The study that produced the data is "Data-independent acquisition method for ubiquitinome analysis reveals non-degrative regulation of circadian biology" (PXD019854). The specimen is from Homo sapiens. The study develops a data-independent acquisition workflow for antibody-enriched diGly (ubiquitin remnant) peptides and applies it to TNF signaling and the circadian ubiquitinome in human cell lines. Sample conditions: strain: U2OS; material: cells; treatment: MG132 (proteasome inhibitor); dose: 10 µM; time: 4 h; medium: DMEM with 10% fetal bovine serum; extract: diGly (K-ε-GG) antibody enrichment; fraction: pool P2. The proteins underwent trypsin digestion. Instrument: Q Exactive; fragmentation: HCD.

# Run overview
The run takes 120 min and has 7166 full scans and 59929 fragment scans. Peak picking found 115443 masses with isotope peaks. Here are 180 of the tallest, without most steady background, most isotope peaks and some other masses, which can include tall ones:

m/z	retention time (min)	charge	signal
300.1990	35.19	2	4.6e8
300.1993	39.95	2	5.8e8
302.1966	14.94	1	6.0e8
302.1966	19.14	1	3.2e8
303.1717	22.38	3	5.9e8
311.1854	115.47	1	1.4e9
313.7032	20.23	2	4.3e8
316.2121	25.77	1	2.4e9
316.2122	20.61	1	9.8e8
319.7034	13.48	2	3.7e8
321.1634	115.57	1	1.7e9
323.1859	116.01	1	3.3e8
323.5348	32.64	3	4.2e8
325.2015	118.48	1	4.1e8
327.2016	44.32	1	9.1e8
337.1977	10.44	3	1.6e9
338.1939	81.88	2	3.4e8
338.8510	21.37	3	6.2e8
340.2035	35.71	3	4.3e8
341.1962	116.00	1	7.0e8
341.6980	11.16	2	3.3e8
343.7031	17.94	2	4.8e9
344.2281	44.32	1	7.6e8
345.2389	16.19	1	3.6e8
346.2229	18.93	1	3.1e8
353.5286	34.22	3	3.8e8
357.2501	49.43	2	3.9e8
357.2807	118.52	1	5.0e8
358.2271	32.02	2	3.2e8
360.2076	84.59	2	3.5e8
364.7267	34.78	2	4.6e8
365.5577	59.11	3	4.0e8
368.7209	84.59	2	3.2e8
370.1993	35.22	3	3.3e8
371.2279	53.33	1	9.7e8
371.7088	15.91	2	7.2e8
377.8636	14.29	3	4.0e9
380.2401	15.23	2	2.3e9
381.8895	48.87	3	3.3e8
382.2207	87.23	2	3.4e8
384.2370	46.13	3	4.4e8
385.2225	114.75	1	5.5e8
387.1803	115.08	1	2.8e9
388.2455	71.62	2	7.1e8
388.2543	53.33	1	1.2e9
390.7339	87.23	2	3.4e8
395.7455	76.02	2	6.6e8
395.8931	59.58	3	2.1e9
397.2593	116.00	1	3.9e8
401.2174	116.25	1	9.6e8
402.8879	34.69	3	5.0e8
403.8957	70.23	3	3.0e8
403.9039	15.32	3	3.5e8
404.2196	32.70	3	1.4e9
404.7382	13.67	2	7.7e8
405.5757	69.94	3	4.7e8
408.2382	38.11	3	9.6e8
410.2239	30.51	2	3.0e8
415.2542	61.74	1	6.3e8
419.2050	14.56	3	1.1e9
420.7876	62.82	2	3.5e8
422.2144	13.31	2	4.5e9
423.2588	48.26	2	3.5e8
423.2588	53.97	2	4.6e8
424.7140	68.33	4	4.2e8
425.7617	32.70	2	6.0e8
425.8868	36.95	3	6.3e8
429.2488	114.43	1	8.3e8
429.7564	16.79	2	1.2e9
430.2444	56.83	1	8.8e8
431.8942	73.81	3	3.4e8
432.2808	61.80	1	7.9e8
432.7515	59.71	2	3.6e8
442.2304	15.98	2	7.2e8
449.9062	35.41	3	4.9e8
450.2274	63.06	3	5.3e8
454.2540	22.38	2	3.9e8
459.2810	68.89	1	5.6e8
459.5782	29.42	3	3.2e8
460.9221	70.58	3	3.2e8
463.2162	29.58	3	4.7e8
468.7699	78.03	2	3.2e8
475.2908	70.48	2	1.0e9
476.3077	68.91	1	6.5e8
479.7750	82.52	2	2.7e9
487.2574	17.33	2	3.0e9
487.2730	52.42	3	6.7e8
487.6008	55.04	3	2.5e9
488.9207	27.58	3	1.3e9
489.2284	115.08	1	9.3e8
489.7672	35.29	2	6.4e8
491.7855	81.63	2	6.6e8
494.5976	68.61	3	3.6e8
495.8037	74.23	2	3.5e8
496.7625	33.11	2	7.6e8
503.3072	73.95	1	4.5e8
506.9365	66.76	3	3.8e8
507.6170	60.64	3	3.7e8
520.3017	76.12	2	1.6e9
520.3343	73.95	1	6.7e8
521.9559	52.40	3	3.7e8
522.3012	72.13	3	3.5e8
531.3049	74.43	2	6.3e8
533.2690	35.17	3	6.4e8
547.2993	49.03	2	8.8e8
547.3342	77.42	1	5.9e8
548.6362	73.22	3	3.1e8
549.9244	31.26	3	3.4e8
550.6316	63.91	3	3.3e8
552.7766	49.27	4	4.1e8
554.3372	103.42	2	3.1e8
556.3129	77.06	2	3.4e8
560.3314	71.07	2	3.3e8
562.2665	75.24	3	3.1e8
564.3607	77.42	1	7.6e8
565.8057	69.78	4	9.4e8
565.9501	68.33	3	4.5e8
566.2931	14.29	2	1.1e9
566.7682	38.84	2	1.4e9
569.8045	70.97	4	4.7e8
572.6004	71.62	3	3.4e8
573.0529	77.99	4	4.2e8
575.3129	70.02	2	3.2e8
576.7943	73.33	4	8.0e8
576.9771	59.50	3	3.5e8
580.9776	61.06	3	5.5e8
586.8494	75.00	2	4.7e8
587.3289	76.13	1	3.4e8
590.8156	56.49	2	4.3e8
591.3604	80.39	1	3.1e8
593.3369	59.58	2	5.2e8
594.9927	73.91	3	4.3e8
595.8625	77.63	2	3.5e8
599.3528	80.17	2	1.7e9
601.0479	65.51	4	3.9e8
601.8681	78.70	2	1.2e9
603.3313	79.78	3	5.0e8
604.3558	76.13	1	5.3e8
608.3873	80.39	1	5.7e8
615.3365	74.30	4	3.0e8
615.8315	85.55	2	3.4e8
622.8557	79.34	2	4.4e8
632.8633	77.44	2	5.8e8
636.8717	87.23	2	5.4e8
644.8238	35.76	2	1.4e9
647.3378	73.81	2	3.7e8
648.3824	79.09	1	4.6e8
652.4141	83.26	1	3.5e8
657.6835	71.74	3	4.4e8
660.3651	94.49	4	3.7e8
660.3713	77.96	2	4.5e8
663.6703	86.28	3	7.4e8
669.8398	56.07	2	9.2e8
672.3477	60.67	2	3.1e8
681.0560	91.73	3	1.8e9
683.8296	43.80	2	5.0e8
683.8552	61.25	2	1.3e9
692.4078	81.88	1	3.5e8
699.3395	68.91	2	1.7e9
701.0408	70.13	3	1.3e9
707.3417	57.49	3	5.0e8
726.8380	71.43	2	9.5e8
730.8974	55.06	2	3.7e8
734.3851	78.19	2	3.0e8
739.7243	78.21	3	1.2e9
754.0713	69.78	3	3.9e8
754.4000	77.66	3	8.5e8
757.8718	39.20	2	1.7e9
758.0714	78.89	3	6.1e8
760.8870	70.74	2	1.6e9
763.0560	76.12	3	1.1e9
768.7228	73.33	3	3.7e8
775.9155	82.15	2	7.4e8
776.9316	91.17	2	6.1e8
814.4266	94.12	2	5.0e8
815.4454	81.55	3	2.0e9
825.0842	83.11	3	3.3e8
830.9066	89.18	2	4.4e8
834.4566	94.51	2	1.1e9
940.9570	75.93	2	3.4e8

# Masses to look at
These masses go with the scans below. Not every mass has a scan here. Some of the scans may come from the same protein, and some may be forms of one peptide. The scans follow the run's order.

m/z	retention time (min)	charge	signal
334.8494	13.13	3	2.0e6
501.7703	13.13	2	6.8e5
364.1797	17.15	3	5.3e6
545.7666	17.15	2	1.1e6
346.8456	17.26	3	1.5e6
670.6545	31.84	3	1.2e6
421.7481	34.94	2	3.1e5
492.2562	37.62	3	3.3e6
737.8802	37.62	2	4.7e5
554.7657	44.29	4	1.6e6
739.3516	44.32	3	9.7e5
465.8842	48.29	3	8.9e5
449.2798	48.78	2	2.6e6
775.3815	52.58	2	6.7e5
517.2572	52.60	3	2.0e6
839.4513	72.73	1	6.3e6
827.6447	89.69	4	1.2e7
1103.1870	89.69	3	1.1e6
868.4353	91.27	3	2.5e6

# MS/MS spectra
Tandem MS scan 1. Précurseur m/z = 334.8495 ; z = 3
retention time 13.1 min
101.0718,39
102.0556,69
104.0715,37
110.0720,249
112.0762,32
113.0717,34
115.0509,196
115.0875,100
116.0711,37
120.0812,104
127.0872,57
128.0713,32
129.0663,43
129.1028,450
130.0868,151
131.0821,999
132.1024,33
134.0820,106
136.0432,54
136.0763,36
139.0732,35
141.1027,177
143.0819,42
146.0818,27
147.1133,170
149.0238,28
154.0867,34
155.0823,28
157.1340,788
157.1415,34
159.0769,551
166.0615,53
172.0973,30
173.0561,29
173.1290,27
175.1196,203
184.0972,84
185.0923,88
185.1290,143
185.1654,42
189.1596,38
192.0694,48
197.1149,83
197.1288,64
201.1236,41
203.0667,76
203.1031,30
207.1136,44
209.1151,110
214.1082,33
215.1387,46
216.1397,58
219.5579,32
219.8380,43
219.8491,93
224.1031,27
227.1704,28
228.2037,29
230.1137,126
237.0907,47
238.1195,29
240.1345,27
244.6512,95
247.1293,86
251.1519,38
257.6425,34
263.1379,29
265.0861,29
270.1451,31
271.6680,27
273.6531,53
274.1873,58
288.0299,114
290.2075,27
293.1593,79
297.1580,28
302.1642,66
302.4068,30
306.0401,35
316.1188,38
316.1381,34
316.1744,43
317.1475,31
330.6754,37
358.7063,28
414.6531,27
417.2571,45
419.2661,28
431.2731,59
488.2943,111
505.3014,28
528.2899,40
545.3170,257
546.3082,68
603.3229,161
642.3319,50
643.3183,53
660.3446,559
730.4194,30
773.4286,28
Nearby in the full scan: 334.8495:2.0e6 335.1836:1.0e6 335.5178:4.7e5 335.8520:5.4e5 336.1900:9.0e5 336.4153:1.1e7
First choice: SAALDGAK[+114.0429]R (confident, 99%)
Source protein: Dual specificity protein phosphatase 1 (DUSP1, P28562)
Annotation: a2 (131.0821), y5 (660.3446), b2 (159.0769), y4 (545.3170), y1 (175.1196), b3 (230.1137), y3 (488.2943), y3++ (244.6512), y5-NH3 (643.3183), y5-H2O (642.3319), y2 (417.2571), y4-NH3 (528.2899), y5++ (330.6754), y6 (773.4286)

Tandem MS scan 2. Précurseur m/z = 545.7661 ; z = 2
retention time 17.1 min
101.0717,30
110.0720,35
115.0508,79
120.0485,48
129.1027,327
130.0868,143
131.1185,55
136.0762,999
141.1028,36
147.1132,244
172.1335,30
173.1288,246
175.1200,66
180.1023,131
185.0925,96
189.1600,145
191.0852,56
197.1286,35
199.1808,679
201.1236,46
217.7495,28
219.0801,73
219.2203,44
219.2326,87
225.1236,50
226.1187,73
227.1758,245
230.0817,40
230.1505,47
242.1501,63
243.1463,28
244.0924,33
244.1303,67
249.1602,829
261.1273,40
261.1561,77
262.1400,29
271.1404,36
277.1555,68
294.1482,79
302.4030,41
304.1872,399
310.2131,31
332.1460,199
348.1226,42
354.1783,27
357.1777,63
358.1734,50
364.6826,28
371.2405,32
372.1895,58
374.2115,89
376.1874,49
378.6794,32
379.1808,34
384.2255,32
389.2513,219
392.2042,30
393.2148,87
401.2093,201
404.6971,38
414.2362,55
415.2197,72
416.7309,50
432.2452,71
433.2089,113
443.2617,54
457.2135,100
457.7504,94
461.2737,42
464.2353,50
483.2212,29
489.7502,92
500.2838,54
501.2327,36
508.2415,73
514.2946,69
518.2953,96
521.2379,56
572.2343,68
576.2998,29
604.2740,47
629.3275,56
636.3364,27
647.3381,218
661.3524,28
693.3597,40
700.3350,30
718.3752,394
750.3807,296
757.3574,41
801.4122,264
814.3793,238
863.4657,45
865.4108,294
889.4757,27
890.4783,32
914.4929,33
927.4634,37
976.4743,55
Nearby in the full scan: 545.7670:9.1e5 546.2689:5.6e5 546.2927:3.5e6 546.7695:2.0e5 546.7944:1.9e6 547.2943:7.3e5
First choice: YIK[+114.0429]DYM[+15.9949]K (confident, 99%)
Source protein: Translationally-controlled tumor protein (TPT1, P13693) (or a close relative)
Annotation: Imm-Y (136.0762), a2 (249.1602), y1-H2O (129.1027), y5-CH4SO (750.3807), y1 (147.1132), y5 (814.3793), y1-NH3 (130.0868), y3 (457.2135), y3-CH4SO (393.2148), y2 (294.1482), y4-CH4SO (508.2415), b2 (277.1555), y4 (572.2343), int(K[+114.0429]DY) (521.2379), y6++ (464.2353), y2-CH4SO (230.1505), y6-CH4SO (863.4657), y6 (927.4634)

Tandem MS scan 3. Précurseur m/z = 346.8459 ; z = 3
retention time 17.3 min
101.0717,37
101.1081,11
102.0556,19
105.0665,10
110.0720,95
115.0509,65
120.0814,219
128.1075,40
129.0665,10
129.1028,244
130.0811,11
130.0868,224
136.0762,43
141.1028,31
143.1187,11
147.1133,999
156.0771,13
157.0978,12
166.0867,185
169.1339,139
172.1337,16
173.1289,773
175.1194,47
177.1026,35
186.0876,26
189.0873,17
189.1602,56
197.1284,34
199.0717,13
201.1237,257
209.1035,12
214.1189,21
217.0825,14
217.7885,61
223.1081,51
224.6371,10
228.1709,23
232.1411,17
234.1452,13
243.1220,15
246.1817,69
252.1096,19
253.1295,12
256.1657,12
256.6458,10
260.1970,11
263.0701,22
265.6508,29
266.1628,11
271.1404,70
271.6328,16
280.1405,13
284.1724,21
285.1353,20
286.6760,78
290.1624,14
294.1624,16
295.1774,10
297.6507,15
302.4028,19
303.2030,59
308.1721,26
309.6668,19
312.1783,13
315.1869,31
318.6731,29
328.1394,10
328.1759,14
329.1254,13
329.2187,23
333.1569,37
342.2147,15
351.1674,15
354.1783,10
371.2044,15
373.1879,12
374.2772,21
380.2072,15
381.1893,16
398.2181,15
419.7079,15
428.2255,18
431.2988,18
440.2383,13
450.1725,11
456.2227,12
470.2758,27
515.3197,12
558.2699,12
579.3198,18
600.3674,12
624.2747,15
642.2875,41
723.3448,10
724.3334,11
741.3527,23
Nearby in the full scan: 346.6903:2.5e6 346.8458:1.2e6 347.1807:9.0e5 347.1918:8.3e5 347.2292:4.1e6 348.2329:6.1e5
First choice: SIPVEDNHK (probable, 85%)
Source protein: Dual specificity protein phosphatase 1 (DUSP1, P28562)
Annotation: y1 (147.1133), a2 (173.1289), b2 (201.1237), y1-H2O (129.1028), y1-NH3 (130.0868), int(PV-CO) (169.1339), Imm-H (110.0720), y5 (642.2875), int(PV) (197.1284), y6 (741.3527), y2 (284.1724), Imm-E (102.0556), int(NH) (252.1096), y3-NH3 (381.1893), y3 (398.2181), y3-H2O (380.2072), y7++ (419.7079), y5-H2O (624.2747), y7+++ (280.1405), y6-NH3 (724.3334), y2-H2O (266.1628), Imm-K (101.1081), y6-H2O (723.3448)

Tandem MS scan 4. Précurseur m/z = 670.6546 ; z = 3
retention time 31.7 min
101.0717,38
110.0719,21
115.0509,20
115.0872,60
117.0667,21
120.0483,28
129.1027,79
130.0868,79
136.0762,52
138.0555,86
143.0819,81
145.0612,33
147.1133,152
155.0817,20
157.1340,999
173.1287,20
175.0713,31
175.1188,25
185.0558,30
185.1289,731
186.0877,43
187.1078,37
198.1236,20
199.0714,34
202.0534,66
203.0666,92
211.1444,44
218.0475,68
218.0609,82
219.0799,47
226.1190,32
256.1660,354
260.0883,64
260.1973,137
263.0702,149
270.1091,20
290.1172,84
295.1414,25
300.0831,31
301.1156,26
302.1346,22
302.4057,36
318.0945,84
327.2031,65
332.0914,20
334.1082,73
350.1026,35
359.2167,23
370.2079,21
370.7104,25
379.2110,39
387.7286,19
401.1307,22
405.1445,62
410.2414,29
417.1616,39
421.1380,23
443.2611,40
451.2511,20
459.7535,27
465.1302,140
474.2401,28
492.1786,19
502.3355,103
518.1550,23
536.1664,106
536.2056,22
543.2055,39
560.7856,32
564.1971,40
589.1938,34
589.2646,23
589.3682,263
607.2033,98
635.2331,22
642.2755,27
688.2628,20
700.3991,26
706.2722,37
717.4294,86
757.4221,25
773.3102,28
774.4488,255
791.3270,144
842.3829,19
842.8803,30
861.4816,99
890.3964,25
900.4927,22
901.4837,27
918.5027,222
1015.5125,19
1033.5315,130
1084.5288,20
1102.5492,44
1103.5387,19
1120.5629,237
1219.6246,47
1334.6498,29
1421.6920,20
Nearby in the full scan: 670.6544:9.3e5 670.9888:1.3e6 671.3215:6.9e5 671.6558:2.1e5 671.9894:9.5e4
First choice: ALAAM[+15.9949]DSDVSDGSGQSK[+114.0429]LK (confident, 99%)
Source protein: Tigger transposable element-derived protein 1 (TIGD1, Q96MW7)
Annotation: a2 (157.1340), b2 (185.1289), b3 (256.1660), y4 (589.3682), y6 (774.4488), y10 (1120.5629), y8 (918.5027), y1 (147.1133), int(M[+15.9949]D) (263.0702), b8 (791.3270), int(M[+15.9949]DSD) (465.1302), y2 (260.1973), y9 (1033.5315), y3 (502.3355), y7 (861.4816), int(DS) (203.0666), y5 (717.4294), int(AAM[+15.9949]) (290.1172), int(DSD) (318.0945), int(AA) (143.0819), y1-H2O (129.1027), y1-NH3 (130.0868), int(AM[+15.9949]D) (334.1082), b4 (327.2031), int(SDG) (260.0883), int(AAM[+15.9949]D) (405.1445), int(AA-CO) (115.0872), int(AM[+15.9949]) (219.0799), y11 (1219.6246), y10-H2O (1102.5492), int(GQ) (186.0877), int(SK[+114.0429]L) (443.2611), int(DSDV) (417.1616), y6-NH3++ (379.2110), Imm-Q (101.0717), int(VS) (187.1078), int(M[+15.9949]DS) (350.1026), int(GS) (145.0612), y10++ (560.7856), int(DS-CO) (175.0713), int(DSD-H2O) (300.0831), int(DS-H2O) (185.0558), y15++ isotope (842.8803), y12 (1334.6498), b5-CH4SO (410.2414), b5 (474.2401), b8-H2O (773.3102), y8++ (459.7535), y8-NH3 (901.4837), y5-NH3 (700.3991), y6-NH3 (757.4221), b9 (890.3964), int(AM[+15.9949]DS) (421.1380), b6 (589.2646), y5++ (359.2167), y8-H2O (900.4927), int(SDV) (302.1346), int(GS-CO) (117.0667), int(M[+15.9949]DS-H2O) (332.0914), y13 (1421.6920), y10-NH3 (1103.5387), y15++ (842.3829), y9-H2O (1015.5125), y6++ (387.7286)

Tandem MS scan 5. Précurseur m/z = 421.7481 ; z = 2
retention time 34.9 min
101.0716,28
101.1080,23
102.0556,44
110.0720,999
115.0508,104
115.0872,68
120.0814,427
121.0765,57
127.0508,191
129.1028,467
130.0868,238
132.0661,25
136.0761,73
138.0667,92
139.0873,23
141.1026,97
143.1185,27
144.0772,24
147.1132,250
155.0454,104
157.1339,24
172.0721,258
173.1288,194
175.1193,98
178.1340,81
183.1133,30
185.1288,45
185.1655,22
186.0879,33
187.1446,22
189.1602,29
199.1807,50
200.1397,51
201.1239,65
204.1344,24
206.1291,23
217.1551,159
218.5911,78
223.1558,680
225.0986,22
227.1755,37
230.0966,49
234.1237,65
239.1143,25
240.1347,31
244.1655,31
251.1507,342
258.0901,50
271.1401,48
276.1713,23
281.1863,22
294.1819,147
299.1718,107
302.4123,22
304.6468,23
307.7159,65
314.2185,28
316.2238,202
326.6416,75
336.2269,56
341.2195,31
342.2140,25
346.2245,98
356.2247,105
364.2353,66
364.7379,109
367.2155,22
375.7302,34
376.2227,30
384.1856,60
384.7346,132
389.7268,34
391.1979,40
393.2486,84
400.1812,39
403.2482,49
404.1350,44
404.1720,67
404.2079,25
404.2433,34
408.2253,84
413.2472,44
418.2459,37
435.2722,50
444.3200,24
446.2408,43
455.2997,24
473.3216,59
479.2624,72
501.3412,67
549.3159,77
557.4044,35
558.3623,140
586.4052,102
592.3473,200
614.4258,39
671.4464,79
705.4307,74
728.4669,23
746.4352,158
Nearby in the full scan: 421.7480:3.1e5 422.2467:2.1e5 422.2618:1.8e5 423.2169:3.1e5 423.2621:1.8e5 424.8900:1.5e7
First choice: HILANFK (confident, 99%)
Source protein: Translationally-controlled tumor protein (TPT1, P13693) (or a close relative)
Annotation: Imm-H (110.0720), a2 (223.1558), y1-H2O (129.1028), Imm-F (120.0814), b2 (251.1507), y1 (147.1132), y1-NH3 (130.0868), y5 (592.3473), y2 (294.1819), int(LAN) (299.1718), b3-H2O (346.2245), y3 (408.2253), b5 (549.3159), y6 (705.4307), y4 (479.2624), b3 (364.2353), int(IL-CO) (199.1807), b4 (435.2722), int(LA) (185.1288), int(LANF) (446.2408), y3-NH3 (391.1979), int(IL) (227.1755), int(AN) (186.0879), y4++ (240.1347), int(LA-CO) (157.1339), y2-H2O (276.1713), Imm-K (101.1080)

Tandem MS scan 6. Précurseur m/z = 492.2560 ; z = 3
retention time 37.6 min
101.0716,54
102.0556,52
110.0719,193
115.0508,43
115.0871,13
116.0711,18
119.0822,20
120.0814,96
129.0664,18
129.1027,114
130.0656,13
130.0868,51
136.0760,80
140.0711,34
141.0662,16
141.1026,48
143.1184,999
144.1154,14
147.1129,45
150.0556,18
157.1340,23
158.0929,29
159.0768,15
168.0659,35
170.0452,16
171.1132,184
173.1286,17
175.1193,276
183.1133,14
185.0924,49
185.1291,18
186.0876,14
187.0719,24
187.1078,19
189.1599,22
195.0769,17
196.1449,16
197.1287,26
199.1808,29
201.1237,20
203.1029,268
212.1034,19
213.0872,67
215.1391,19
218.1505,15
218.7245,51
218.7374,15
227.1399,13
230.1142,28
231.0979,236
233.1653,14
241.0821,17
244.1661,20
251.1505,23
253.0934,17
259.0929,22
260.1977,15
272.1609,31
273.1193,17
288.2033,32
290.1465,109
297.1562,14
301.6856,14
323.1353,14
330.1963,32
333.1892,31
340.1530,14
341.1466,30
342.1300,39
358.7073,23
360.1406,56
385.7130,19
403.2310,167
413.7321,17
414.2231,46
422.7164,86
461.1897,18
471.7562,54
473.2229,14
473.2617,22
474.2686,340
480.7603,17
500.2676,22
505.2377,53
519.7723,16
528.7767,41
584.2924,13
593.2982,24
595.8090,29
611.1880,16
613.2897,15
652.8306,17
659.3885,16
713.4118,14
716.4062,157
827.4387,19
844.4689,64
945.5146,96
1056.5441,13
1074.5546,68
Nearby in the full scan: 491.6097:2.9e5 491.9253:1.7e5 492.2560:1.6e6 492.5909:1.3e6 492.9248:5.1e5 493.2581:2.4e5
First choice: GITEETQK[+114.0429]ALDR (confident, 99%)
Source protein: Mediator of RNA polymerase II transcription subunit 14 (MED14, O60244)
Annotation: a2 (143.1184), y4 (474.2686), y1 (175.1193), int(TE-CO) (203.1029), int(TE) (231.0979), b2 (171.1132), y3 (403.2310), y5 (716.4062), y2 (290.1465), y7 (945.5146), y8 (1074.5546), int(TE-H2O) (213.0872), y6 (844.4689), int(TEE) (360.1406), Imm-Q (101.0716), Imm-E (102.0556), y6-NH3++ (414.2231), y8-H2O++ (528.7767), int(TEE-H2O) (342.1300), b3 (272.1609), y1-NH3 (158.0929), int(TQ) (230.1142), int(IT-H2O) (197.1287), int(AL-CO) (157.1340), y5++ (358.7073), y7++ (473.2617), int(EE) (259.0929), a3 (244.1661), y6-NH3 (827.4387), int(IT) (215.1391), int(TQ-H2O) (212.1034), int(TEET) (461.1897), int(AL) (185.1291), y2-NH3 (273.1193), y6-H2O++ (413.7321), y10++ (652.8306), int(EE-H2O) (241.0821), b6-H2O (613.2897), int(ITEE) (473.2229), y8-H2O (1056.5441)

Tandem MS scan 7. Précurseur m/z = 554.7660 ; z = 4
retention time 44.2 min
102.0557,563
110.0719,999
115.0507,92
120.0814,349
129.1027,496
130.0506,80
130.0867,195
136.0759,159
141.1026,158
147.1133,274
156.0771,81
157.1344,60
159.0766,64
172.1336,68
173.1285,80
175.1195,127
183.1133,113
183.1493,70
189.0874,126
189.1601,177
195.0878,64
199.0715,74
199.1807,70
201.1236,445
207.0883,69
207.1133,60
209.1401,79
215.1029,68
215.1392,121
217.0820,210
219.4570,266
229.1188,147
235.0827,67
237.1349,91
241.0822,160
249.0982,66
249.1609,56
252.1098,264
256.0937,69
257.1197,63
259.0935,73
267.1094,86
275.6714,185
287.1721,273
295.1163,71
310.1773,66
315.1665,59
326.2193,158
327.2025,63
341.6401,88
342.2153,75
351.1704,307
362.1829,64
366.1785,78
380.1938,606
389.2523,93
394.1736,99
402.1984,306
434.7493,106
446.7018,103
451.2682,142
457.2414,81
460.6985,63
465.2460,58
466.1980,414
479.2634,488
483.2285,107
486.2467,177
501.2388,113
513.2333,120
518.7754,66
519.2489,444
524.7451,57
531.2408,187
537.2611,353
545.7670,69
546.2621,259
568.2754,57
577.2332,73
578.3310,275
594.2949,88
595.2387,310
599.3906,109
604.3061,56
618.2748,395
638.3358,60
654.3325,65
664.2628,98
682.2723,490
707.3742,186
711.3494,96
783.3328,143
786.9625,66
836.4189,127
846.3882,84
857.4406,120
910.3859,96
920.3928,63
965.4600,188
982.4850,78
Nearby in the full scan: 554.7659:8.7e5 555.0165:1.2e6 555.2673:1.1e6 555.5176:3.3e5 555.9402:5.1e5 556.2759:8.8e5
First choice: LEHVVEEEK[+114.0429]VDISEDGM[+15.9949]K (confident, 99%)
Source protein: Replication factor C subunit 5 (RFC5, P40937)
Annotation: Imm-H (110.0719), b3 (380.1938), Imm-E (102.0557), y1-H2O (129.1027), y6 (682.2723), b4 (479.2634), y4 (466.1980), y6-CH4SO (618.2748), y5 (595.2387), y3 (351.1704), y4-CH4SO (402.1984), b5 (578.3310), y1 (147.1133), y3-CH4SO (287.1721), y1-NH3 (130.0867), b8 (965.4600), y5-CH4SO (531.2408), b6 (707.3742), a4 (451.2682), b7 (836.4189), a2 (215.1392), b8++ (483.2285), y6-H2O (664.2628), y8 (910.3859), b11++ (711.3494), y6++ (341.6401), y8-CH4SO (846.3882), int(K[+114.0429]VD) (457.2414), int(EHV) (366.1785), y5-H2O (577.2332), b3-H2O (362.1829), int(EHVV) (465.2460), b9++ (604.3061)

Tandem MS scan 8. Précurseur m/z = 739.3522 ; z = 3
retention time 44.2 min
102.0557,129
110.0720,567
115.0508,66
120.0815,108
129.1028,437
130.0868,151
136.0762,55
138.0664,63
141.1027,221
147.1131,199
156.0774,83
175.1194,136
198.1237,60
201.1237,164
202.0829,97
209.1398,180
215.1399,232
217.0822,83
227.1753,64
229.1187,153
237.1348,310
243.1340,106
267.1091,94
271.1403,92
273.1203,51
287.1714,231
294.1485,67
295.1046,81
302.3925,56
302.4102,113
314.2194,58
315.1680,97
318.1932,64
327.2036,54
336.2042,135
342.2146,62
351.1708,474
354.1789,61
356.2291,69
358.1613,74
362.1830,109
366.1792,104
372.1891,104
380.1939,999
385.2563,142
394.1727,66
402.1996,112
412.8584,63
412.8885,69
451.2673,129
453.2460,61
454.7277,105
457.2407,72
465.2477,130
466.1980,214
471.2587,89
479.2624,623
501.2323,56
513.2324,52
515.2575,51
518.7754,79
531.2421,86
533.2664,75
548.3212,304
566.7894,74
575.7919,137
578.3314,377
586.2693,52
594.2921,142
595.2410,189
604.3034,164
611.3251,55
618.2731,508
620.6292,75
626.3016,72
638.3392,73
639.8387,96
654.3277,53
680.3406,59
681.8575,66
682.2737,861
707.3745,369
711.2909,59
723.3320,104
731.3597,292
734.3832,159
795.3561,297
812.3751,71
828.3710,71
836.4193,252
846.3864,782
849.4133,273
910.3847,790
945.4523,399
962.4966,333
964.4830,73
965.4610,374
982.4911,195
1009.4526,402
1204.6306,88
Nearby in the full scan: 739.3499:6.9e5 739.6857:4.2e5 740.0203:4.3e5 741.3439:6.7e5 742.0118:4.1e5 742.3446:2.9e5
The same neutral mass as scan 7, at another charge and at about the same time. Recurring here: that scan's b8, b9++, y1, y3, y4, y5, y6 and y8.
First choice: LEHVVEEEK[+114.0429]VDISEDGM[+15.9949]K (confident, 99%)
Source protein: Replication factor C subunit 5 (RFC5, P40937)
Annotation: b3 (380.1939), y6 (682.2737), y8 (910.3847), y8-CH4SO (846.3864), b4 (479.2624), Imm-H (110.0720), y6-CH4SO (618.2731), y3 (351.1708), y1-H2O (129.1028), y9 (1009.4526), y9-CH4SO (945.4523), b5 (578.3314), b8 (965.4610), b6 (707.3745), int(HV) (237.1348), y7 (795.3561), y7-CH4SO (731.3597), b7 (836.4193), a2 (215.1399), y3-CH4SO (287.1714), y4 (466.1980), y1 (147.1131), y5 (595.2410), int(HV-CO) (209.1398), int(IS) (201.1237), b9++ (604.3034), int(VE) (229.1187), y1-NH3 (130.0868), int(HVV) (336.2042), int(EHVV) (465.2477), Imm-E (102.0557), a4 (451.2673), y4-CH4SO (402.1996), b3-H2O (362.1830), b2 (243.1340), int(EK[+114.0429]) (372.1891), int(EHV) (366.1792), int(EH) (267.1091), int(EK[+114.0429]V) (471.2587), y5-CH4SO (531.2421), int(SE) (217.0822), int(VEE) (358.1613), y10++ (626.3016), int(K[+114.0429]VD) (457.2407), y2 (294.1485), int(K[+114.0429]V) (342.2146), int(EK[+114.0429]V-H2O) (453.2460), int(EK[+114.0429]-H2O) (354.1789), int(K[+114.0429]V-CO) (314.2194), int(EEK[+114.0429]) (501.2323)

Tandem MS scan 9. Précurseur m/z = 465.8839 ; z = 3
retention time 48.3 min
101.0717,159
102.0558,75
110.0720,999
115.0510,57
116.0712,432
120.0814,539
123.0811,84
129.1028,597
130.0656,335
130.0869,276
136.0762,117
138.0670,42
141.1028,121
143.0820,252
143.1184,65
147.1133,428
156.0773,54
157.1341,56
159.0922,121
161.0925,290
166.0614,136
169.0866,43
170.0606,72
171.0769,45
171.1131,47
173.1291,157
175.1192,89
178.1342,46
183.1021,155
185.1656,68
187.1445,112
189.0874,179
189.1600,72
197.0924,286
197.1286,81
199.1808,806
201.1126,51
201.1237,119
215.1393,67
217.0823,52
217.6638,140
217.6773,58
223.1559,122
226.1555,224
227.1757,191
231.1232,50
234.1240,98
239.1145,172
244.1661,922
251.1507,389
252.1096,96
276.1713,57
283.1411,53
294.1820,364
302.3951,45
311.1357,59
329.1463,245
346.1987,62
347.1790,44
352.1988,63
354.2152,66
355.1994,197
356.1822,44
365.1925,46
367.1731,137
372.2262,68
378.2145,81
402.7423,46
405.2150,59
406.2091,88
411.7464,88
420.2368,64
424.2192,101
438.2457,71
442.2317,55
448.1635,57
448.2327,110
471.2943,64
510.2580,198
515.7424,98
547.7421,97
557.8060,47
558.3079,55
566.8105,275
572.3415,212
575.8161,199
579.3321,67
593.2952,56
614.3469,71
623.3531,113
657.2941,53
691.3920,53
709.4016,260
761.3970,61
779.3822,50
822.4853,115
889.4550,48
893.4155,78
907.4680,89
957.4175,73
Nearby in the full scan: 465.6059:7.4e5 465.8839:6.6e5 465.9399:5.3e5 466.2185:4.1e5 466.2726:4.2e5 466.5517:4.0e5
First choice: STLHNWM[+15.9949]SEFK (confident, 99%)
Source protein: SWI/SNF-related matrix-associated actin-dependent regulator of chromatin subfamily A member 5 (SMARCA5, O60264)
Annotation: Imm-H (110.0720), y1-H2O (129.1028), Imm-F (120.0814), y1 (147.1133), y2 (294.1820), a2 (161.0925), y1-NH3 (130.0869), y4 (510.2580), b2 (189.0874), Imm-W (159.0922), y8-CH4SO++ (515.7424), y8++ (547.7421), y7-CH4SO (893.4155), Imm-E (102.0558), y7 (957.4175), int(TLH) (352.1988), y3-H2O (405.2150), y2-H2O (276.1713), int(NWM[+15.9949]) (448.1635), y5-CH4SO (593.2952), y5 (657.2941), int(LHN) (365.1925), b2-H2O (171.0769)

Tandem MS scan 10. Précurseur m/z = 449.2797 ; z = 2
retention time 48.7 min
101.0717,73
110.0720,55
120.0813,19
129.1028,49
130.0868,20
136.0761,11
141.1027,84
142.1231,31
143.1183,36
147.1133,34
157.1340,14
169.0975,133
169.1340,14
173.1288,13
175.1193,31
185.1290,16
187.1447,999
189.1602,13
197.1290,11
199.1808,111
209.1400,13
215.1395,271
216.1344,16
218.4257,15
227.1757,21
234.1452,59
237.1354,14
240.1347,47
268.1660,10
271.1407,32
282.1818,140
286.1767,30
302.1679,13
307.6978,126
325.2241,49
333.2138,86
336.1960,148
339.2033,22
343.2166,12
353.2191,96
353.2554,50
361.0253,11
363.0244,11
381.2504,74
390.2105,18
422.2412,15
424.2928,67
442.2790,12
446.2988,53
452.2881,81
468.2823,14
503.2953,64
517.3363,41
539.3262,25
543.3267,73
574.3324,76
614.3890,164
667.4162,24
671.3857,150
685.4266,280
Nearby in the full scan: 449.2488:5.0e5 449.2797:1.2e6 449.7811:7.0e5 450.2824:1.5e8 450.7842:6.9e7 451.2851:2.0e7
First choice: IIPALQSR (likely, 80%)
Source protein: Replication factor C subunit 5 (RFC5, P40937), if the peptide is right
Annotation: y6 (671.3857), y6++ (336.1960), a2 (199.1808), y5 (574.3324), Imm-Q (101.0717), y4 (503.2953), y1 (175.1193), b2 (227.1757), y3 (390.2105)

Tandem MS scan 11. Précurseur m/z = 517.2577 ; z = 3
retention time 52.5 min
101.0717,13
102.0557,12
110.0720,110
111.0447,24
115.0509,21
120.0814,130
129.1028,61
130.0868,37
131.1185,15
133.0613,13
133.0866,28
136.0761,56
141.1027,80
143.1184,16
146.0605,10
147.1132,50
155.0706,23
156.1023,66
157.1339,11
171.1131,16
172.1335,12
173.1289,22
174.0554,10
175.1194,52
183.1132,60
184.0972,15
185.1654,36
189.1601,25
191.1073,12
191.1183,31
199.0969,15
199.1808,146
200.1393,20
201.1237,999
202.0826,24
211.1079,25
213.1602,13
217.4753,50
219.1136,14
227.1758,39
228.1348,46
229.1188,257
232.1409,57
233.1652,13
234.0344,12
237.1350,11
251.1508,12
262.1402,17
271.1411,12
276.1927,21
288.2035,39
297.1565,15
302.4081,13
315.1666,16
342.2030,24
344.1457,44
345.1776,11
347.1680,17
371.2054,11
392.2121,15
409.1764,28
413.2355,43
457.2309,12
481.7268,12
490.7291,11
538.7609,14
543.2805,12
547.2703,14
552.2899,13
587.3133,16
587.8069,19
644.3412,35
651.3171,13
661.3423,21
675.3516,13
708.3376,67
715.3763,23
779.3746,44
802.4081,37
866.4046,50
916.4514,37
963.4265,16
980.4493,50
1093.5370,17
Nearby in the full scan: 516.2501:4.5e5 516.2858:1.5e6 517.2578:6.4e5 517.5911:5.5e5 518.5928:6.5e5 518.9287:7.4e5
First choice: DIDILNSAGK[+114.0429]M[+15.9949]DK (confident, 99%)
Source protein: SWI/SNF-related matrix-associated actin-dependent regulator of chromatin subfamily A member 5 (SMARCA5, O60264)
Annotation: a2 (201.1237), b2 (229.1188), int(IL-CO) (199.1808), y5 (708.3376), y1-H2O (129.1028), y1 (147.1132), y8 (980.4493), y7 (866.4046), int(LN) (228.1348), b3 (344.1457), y6 (779.3746), int(IL) (227.1758), y7-CH4SO (802.4081), y8-CH4SO (916.4514), y1-NH3 (130.0868), y5-CH4SO (644.3412), y3 (409.1764), b2-H2O (211.1079), int(IDI) (342.2030), int(NS) (202.0826), y6-CH4SO (715.3763), int(LN-CO) (200.1393), y9 (1093.5370), y2 (262.1402), y4-CH4SO (587.3133), int(LNS) (315.1666), y8-NH3 (963.4265), int(LNS-H2O) (297.1565), y9++ (547.2703), y9-NH3++ (538.7609), y4 (651.3171), b4 (457.2309), y8-H2O++ (481.7268), y3-CH4SO (345.1776), y8++ (490.7291), int(AGK[+114.0429]) (371.2054)

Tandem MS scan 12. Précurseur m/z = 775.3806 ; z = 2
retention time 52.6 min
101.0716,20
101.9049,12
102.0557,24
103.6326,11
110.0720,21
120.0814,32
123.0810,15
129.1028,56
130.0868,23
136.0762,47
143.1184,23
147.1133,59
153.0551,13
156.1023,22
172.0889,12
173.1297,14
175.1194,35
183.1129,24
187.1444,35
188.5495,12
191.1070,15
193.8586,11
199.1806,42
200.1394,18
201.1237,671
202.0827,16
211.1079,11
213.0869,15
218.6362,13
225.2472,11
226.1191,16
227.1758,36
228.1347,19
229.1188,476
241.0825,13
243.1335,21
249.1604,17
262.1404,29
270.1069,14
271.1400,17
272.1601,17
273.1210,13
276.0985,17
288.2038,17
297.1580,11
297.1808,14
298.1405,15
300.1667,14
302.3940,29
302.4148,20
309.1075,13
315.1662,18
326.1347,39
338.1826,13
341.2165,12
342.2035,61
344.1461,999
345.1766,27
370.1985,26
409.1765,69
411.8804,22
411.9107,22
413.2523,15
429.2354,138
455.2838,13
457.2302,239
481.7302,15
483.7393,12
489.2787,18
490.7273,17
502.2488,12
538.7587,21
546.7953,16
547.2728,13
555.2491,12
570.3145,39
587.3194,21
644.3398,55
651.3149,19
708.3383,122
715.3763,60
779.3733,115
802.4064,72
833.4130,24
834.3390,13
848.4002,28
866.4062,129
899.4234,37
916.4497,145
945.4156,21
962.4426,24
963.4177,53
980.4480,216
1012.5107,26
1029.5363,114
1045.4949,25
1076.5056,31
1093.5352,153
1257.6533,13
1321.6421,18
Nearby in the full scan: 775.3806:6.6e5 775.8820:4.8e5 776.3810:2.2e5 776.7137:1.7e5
Same neutral mass as scan 11, at another charge and at about the same time. Recurring here: that scan's y4, y5, y6, y7, y8, y8++, y9 and y9++.
First choice: DIDILNSAGK[+114.0429]M[+15.9949]DK (confident, 99%)
Source protein: SWI/SNF-related matrix-associated actin-dependent regulator of chromatin subfamily A member 5 (SMARCA5, O60264)
Annotation: b3 (344.1461), a2 (201.1237), b2 (229.1188), b4 (457.2302), y8 (980.4480), y9 (1093.5352), y8-CH4SO (916.4497), a4 (429.2354), y7 (866.4062), y5 (708.3383), y6 (779.3733), y9-CH4SO (1029.5363), y7-CH4SO (802.4064), y3 (409.1765), int(IDI) (342.2035), y6-CH4SO (715.3763), y1 (147.1133), y1-H2O (129.1028), y5-CH4SO (644.3398), y8-NH3 (963.4177), int(IL-CO) (199.1806), b3-H2O (326.1347), b5 (570.3145), int(IL) (227.1758), y9-NH3 (1076.5056), y2 (262.1404), y7-H2O (848.4002), y3-CH4SO (345.1766), y8-H2O (962.4426), y1-NH3 (130.0868), y4-CH4SO (587.3194), y9-NH3++ (538.7587), y4 (651.3149), int(LN) (228.1347), y11 (1321.6421), int(LNS) (315.1662), int(LN-CO) (200.1394), y8++ (490.7273), int(NS) (202.0827), int(GK[+114.0429]) (300.1667), int(NSA) (273.1210), y9++ (547.2728), y11-CH4SO (1257.6533), int(ILN) (341.2165), int(LNS-H2O) (297.1580), b2-H2O (211.1079)

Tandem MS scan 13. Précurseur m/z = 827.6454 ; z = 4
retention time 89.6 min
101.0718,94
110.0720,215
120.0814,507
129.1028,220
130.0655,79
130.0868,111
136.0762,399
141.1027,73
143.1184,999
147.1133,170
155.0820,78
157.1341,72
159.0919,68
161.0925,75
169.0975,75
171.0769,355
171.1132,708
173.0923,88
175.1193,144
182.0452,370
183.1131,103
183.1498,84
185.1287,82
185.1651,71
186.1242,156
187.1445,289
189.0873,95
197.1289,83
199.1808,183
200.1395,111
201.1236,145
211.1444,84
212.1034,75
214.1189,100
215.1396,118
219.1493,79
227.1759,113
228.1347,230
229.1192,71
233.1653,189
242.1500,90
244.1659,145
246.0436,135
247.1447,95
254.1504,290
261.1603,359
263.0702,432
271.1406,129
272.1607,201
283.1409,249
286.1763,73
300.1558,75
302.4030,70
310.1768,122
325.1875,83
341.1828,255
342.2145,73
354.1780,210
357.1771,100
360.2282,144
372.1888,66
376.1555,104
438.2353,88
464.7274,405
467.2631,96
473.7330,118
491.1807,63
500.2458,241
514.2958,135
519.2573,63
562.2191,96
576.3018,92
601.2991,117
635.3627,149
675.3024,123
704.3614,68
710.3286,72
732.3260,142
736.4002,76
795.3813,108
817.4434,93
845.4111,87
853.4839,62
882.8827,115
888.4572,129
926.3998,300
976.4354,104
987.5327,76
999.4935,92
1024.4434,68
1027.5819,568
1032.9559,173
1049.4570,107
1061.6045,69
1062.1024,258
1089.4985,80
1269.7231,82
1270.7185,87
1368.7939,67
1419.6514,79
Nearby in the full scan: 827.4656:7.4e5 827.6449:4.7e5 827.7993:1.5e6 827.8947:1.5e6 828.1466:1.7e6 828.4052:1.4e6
First choice: DM[+15.9949]LDALGITALINVSANC[+57.0215]PNHFEGHYQYK (confident, 99%)
Source protein: Dual specificity protein phosphatase 1 (DUSP1, P28562)
Annotation: Imm-F (120.0814), b2 (263.0702), Imm-Y (136.0762), y15++ (926.3998), int(GIT-H2O) (254.1504), y1-H2O (129.1028), Imm-H (110.0720), int(GIT) (272.1607), y17++ (1032.9559), y1 (147.1133), b7 (732.3260), b6 (675.3024), y2 (310.1768), y4 (601.2991), y14++ (882.8827), y1-NH3 (130.0868), y6 (795.3813), b3 (376.1555), int(DALG) (357.1771), b5 (562.2191), Imm-Q (101.0718), b10-H2O (999.4935), int(ALG) (242.1500), y3 (438.2353), b8 (845.4111), y18++ (1089.4985), y11 (1419.6514), int(LDA) (300.1558), int(ITA) (286.1763), y11++ (710.3286), y17-NH3++ (1024.4434), int(NVSA) (372.1888), b4 (491.1807)

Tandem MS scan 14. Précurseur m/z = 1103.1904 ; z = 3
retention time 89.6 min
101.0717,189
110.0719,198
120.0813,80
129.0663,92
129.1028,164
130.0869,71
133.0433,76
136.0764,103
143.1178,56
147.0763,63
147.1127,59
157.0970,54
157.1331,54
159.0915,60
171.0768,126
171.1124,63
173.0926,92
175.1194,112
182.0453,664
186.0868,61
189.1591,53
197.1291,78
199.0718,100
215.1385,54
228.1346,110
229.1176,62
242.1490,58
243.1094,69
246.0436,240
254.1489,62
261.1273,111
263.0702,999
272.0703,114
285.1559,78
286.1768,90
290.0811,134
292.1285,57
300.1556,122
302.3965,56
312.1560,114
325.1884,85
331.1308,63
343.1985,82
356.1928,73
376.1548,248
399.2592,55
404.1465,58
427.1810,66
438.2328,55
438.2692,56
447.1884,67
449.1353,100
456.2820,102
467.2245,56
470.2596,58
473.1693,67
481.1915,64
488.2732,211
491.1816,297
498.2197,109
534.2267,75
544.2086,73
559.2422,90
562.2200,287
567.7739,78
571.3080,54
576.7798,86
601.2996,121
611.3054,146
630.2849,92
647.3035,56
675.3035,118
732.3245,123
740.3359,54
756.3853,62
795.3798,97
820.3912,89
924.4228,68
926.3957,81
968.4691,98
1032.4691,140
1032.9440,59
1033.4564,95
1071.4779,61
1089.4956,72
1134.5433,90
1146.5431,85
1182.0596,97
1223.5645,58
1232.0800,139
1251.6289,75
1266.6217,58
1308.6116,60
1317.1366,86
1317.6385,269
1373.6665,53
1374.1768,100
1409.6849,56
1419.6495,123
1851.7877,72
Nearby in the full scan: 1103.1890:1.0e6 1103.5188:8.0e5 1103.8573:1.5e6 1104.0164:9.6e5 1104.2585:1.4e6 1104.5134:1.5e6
Same neutral mass as scan 13, at another charge and at about the same time. Recurring here: that scan's b7, y1, y3, y4, y6, y11, y15++ and y18++.
First choice: DM[+15.9949]LDALGITALINVSANC[+57.0215]PNHFEGHYQYK (confident, 99%)
Source protein: Dual specificity protein phosphatase 1 (DUSP1, P28562)
Annotation: b2 (263.0702), b4 (491.1816), b5 (562.2200), b3 (376.1548), Imm-H (110.0719), Imm-Q (101.0717), y1-H2O (129.1028), b6-CH4SO (611.3054), y21++ (1232.0800), b7 (732.3245), y11 (1419.6495), int(LDA) (300.1556), y4 (601.2996), b6 (675.3035), b3-CH4SO (312.1560), b5-CH4SO (498.2197), Imm-Y (136.0764), y24++ isotope (1374.1768), b2-CH4SO (199.0718), y6 (795.3798), int(ITA) (286.1768), y23++ (1317.1366), int(GITA) (343.1985), y15++ (926.3957), Imm-F (120.0813), Imm-C(cam) (133.0433), a5 (534.2267), b5-H2O (544.2086), y18++ (1089.4956), y15 (1851.7877), y1-NH3 (130.0869), y7 (924.4228), int(M[+15.9949]LDA) (447.1884), b4-H2O (473.1693), b4-CH4SO (427.1810), y2-NH3++ (147.0763), y23-NH3++ (1308.6116), y1 (147.1127), int(ALG) (242.1490), y21-NH3++ (1223.5645), a6 (647.3035), int(ITAL) (399.2592), y3 (438.2328), y24++ (1373.6665)

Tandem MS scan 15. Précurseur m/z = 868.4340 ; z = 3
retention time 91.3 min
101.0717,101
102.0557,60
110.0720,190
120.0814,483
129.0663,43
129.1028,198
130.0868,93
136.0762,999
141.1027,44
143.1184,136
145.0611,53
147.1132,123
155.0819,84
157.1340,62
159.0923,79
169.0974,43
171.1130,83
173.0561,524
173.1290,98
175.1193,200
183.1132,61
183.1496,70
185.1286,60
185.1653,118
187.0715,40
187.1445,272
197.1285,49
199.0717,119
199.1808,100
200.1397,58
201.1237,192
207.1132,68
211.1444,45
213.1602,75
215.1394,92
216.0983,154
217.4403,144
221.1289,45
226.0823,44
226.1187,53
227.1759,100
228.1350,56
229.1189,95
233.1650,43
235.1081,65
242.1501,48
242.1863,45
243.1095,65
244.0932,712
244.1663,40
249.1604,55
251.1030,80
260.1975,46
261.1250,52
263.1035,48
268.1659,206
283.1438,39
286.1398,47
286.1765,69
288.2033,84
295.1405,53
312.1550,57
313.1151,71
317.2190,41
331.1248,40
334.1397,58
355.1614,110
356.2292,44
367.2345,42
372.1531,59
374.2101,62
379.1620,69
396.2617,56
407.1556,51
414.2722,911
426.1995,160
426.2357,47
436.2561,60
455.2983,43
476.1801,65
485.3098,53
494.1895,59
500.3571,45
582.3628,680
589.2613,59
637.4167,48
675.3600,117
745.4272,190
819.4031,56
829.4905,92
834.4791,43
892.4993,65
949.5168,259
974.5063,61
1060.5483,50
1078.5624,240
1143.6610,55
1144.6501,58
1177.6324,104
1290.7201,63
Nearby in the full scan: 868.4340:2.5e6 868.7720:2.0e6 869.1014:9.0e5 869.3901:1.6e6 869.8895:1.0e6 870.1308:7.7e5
First choice: DGAYSLFDNSK[+114.0429]LVEGFYPAPGLK isolated at M+1 (confident, 98%)
Source protein: Mediator of RNA polymerase II transcription subunit 14 (MED14, O60244)
Annotation: Imm-Y (136.0762), y4 (414.2722), b3 (244.0932), y6 (582.3628), b2 (173.0561), Imm-F (120.0814), y9 (949.5168), y10 (1078.5624), int(PGL) (268.1659), y1-H2O (129.1028), int(SL) (201.1237), y7 (745.4272), a3 (216.0983), int(GL-CO) (143.1184), y1 (147.1132), int(LV-CO) (185.1653), y11 (1177.6324), int(GA-CO) (101.0717), int(SL-CO) (173.1290), int(VE) (229.1189), y1-NH3 (130.0868), int(PG) (155.0819), int(GL) (171.1130), int(YS) (251.1030), int(LV) (213.1602), a4 (379.1620), int(AY-CO) (207.1132), int(AY) (235.1081), b5-H2O (476.1801), y8 (892.4993), y12 (1290.7201), int(SL-H2O) (183.1132), Imm-E (102.0557), int(PAPGL) (436.2561), b5 (494.1895), b6-H2O (589.2613), int(EGF) (334.1397), y4-H2O (396.2617), int(APG) (226.1187), a2 (145.0611), y5 (485.3098), int(YP) (261.1250), b4 (407.1556), y10-H2O (1060.5483), int(FD) (263.1035), int(VEG) (286.1398), y2 (260.1975), y2-H2O (242.1863), int(K[+114.0429]L) (356.2292), int(PA-CO) (141.1027), b3-H2O (226.0823), int(K[+114.0429]LV) (455.2983), int(GA) (129.0663), int(PA) (169.0974), y3 (317.2190), int(EG) (187.0715)

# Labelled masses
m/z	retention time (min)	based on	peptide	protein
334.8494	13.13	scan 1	SAALDGAK[+114.0429]R	DUSP1
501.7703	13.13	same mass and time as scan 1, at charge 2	SAALDGAK[+114.0429]R	DUSP1
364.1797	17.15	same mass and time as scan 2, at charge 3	YIK[+114.0429]DYM[+15.9949]K	TPT1 (or a close relative)
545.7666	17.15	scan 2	YIK[+114.0429]DYM[+15.9949]K	TPT1 (or a close relative)
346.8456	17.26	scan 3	SIPVEDNHK	DUSP1
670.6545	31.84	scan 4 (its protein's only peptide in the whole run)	ALAAM[+15.9949]DSDVSDGSGQSK[+114.0429]LK	TIGD1 (rests on one peptide)
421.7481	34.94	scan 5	HILANFK	TPT1 (or a close relative)
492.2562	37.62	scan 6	GITEETQK[+114.0429]ALDR	MED14
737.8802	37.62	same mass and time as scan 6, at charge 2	GITEETQK[+114.0429]ALDR	MED14
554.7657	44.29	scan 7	LEHVVEEEK[+114.0429]VDISEDGM[+15.9949]K	RFC5
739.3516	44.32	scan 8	LEHVVEEEK[+114.0429]VDISEDGM[+15.9949]K	RFC5
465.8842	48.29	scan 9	STLHNWM[+15.9949]SEFK	SMARCA5
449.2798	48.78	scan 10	IIPALQSR (uncertain)	RFC5, if the peptide is right
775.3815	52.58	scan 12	DIDILNSAGK[+114.0429]M[+15.9949]DK	SMARCA5
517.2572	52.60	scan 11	DIDILNSAGK[+114.0429]M[+15.9949]DK	SMARCA5
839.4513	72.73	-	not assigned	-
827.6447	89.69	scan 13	DM[+15.9949]LDALGITALINVSANC[+57.0215]PNHFEGHYQYK	DUSP1
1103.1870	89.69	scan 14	DM[+15.9949]LDALGITALINVSANC[+57.0215]PNHFEGHYQYK	DUSP1
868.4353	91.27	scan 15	DGAYSLFDNSK[+114.0429]LVEGFYPAPGLK isolated at M+1	MED14

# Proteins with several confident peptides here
- Scans 1, 3, 13 and 14: 3 peptides of Dual specificity protein phosphatase 1 (DUSP1, P28562). These scans cover residues 90-98 and 193-230 of its 367 residues.
- Scans 2 and 5: 2 peptides of Translationally-controlled tumor protein (TPT1, P13693). These scans cover residues 91-97 and 124-130 of its 172 residues. Each could also come from a close relative.
- Scans 6 and 15: 2 peptides of Mediator of RNA polymerase II transcription subunit 14 (MED14, O60244). These scans cover residues 692-703 and 938-960 of its 1454 residues.
- Scans 9, 11 and 12: 2 peptides of SWI/SNF-related matrix-associated actin-dependent regulator of chromatin subfamily A member 5 (SMARCA5, O60264). These scans cover residues 239-249 and 431-443 of its 1052 residues.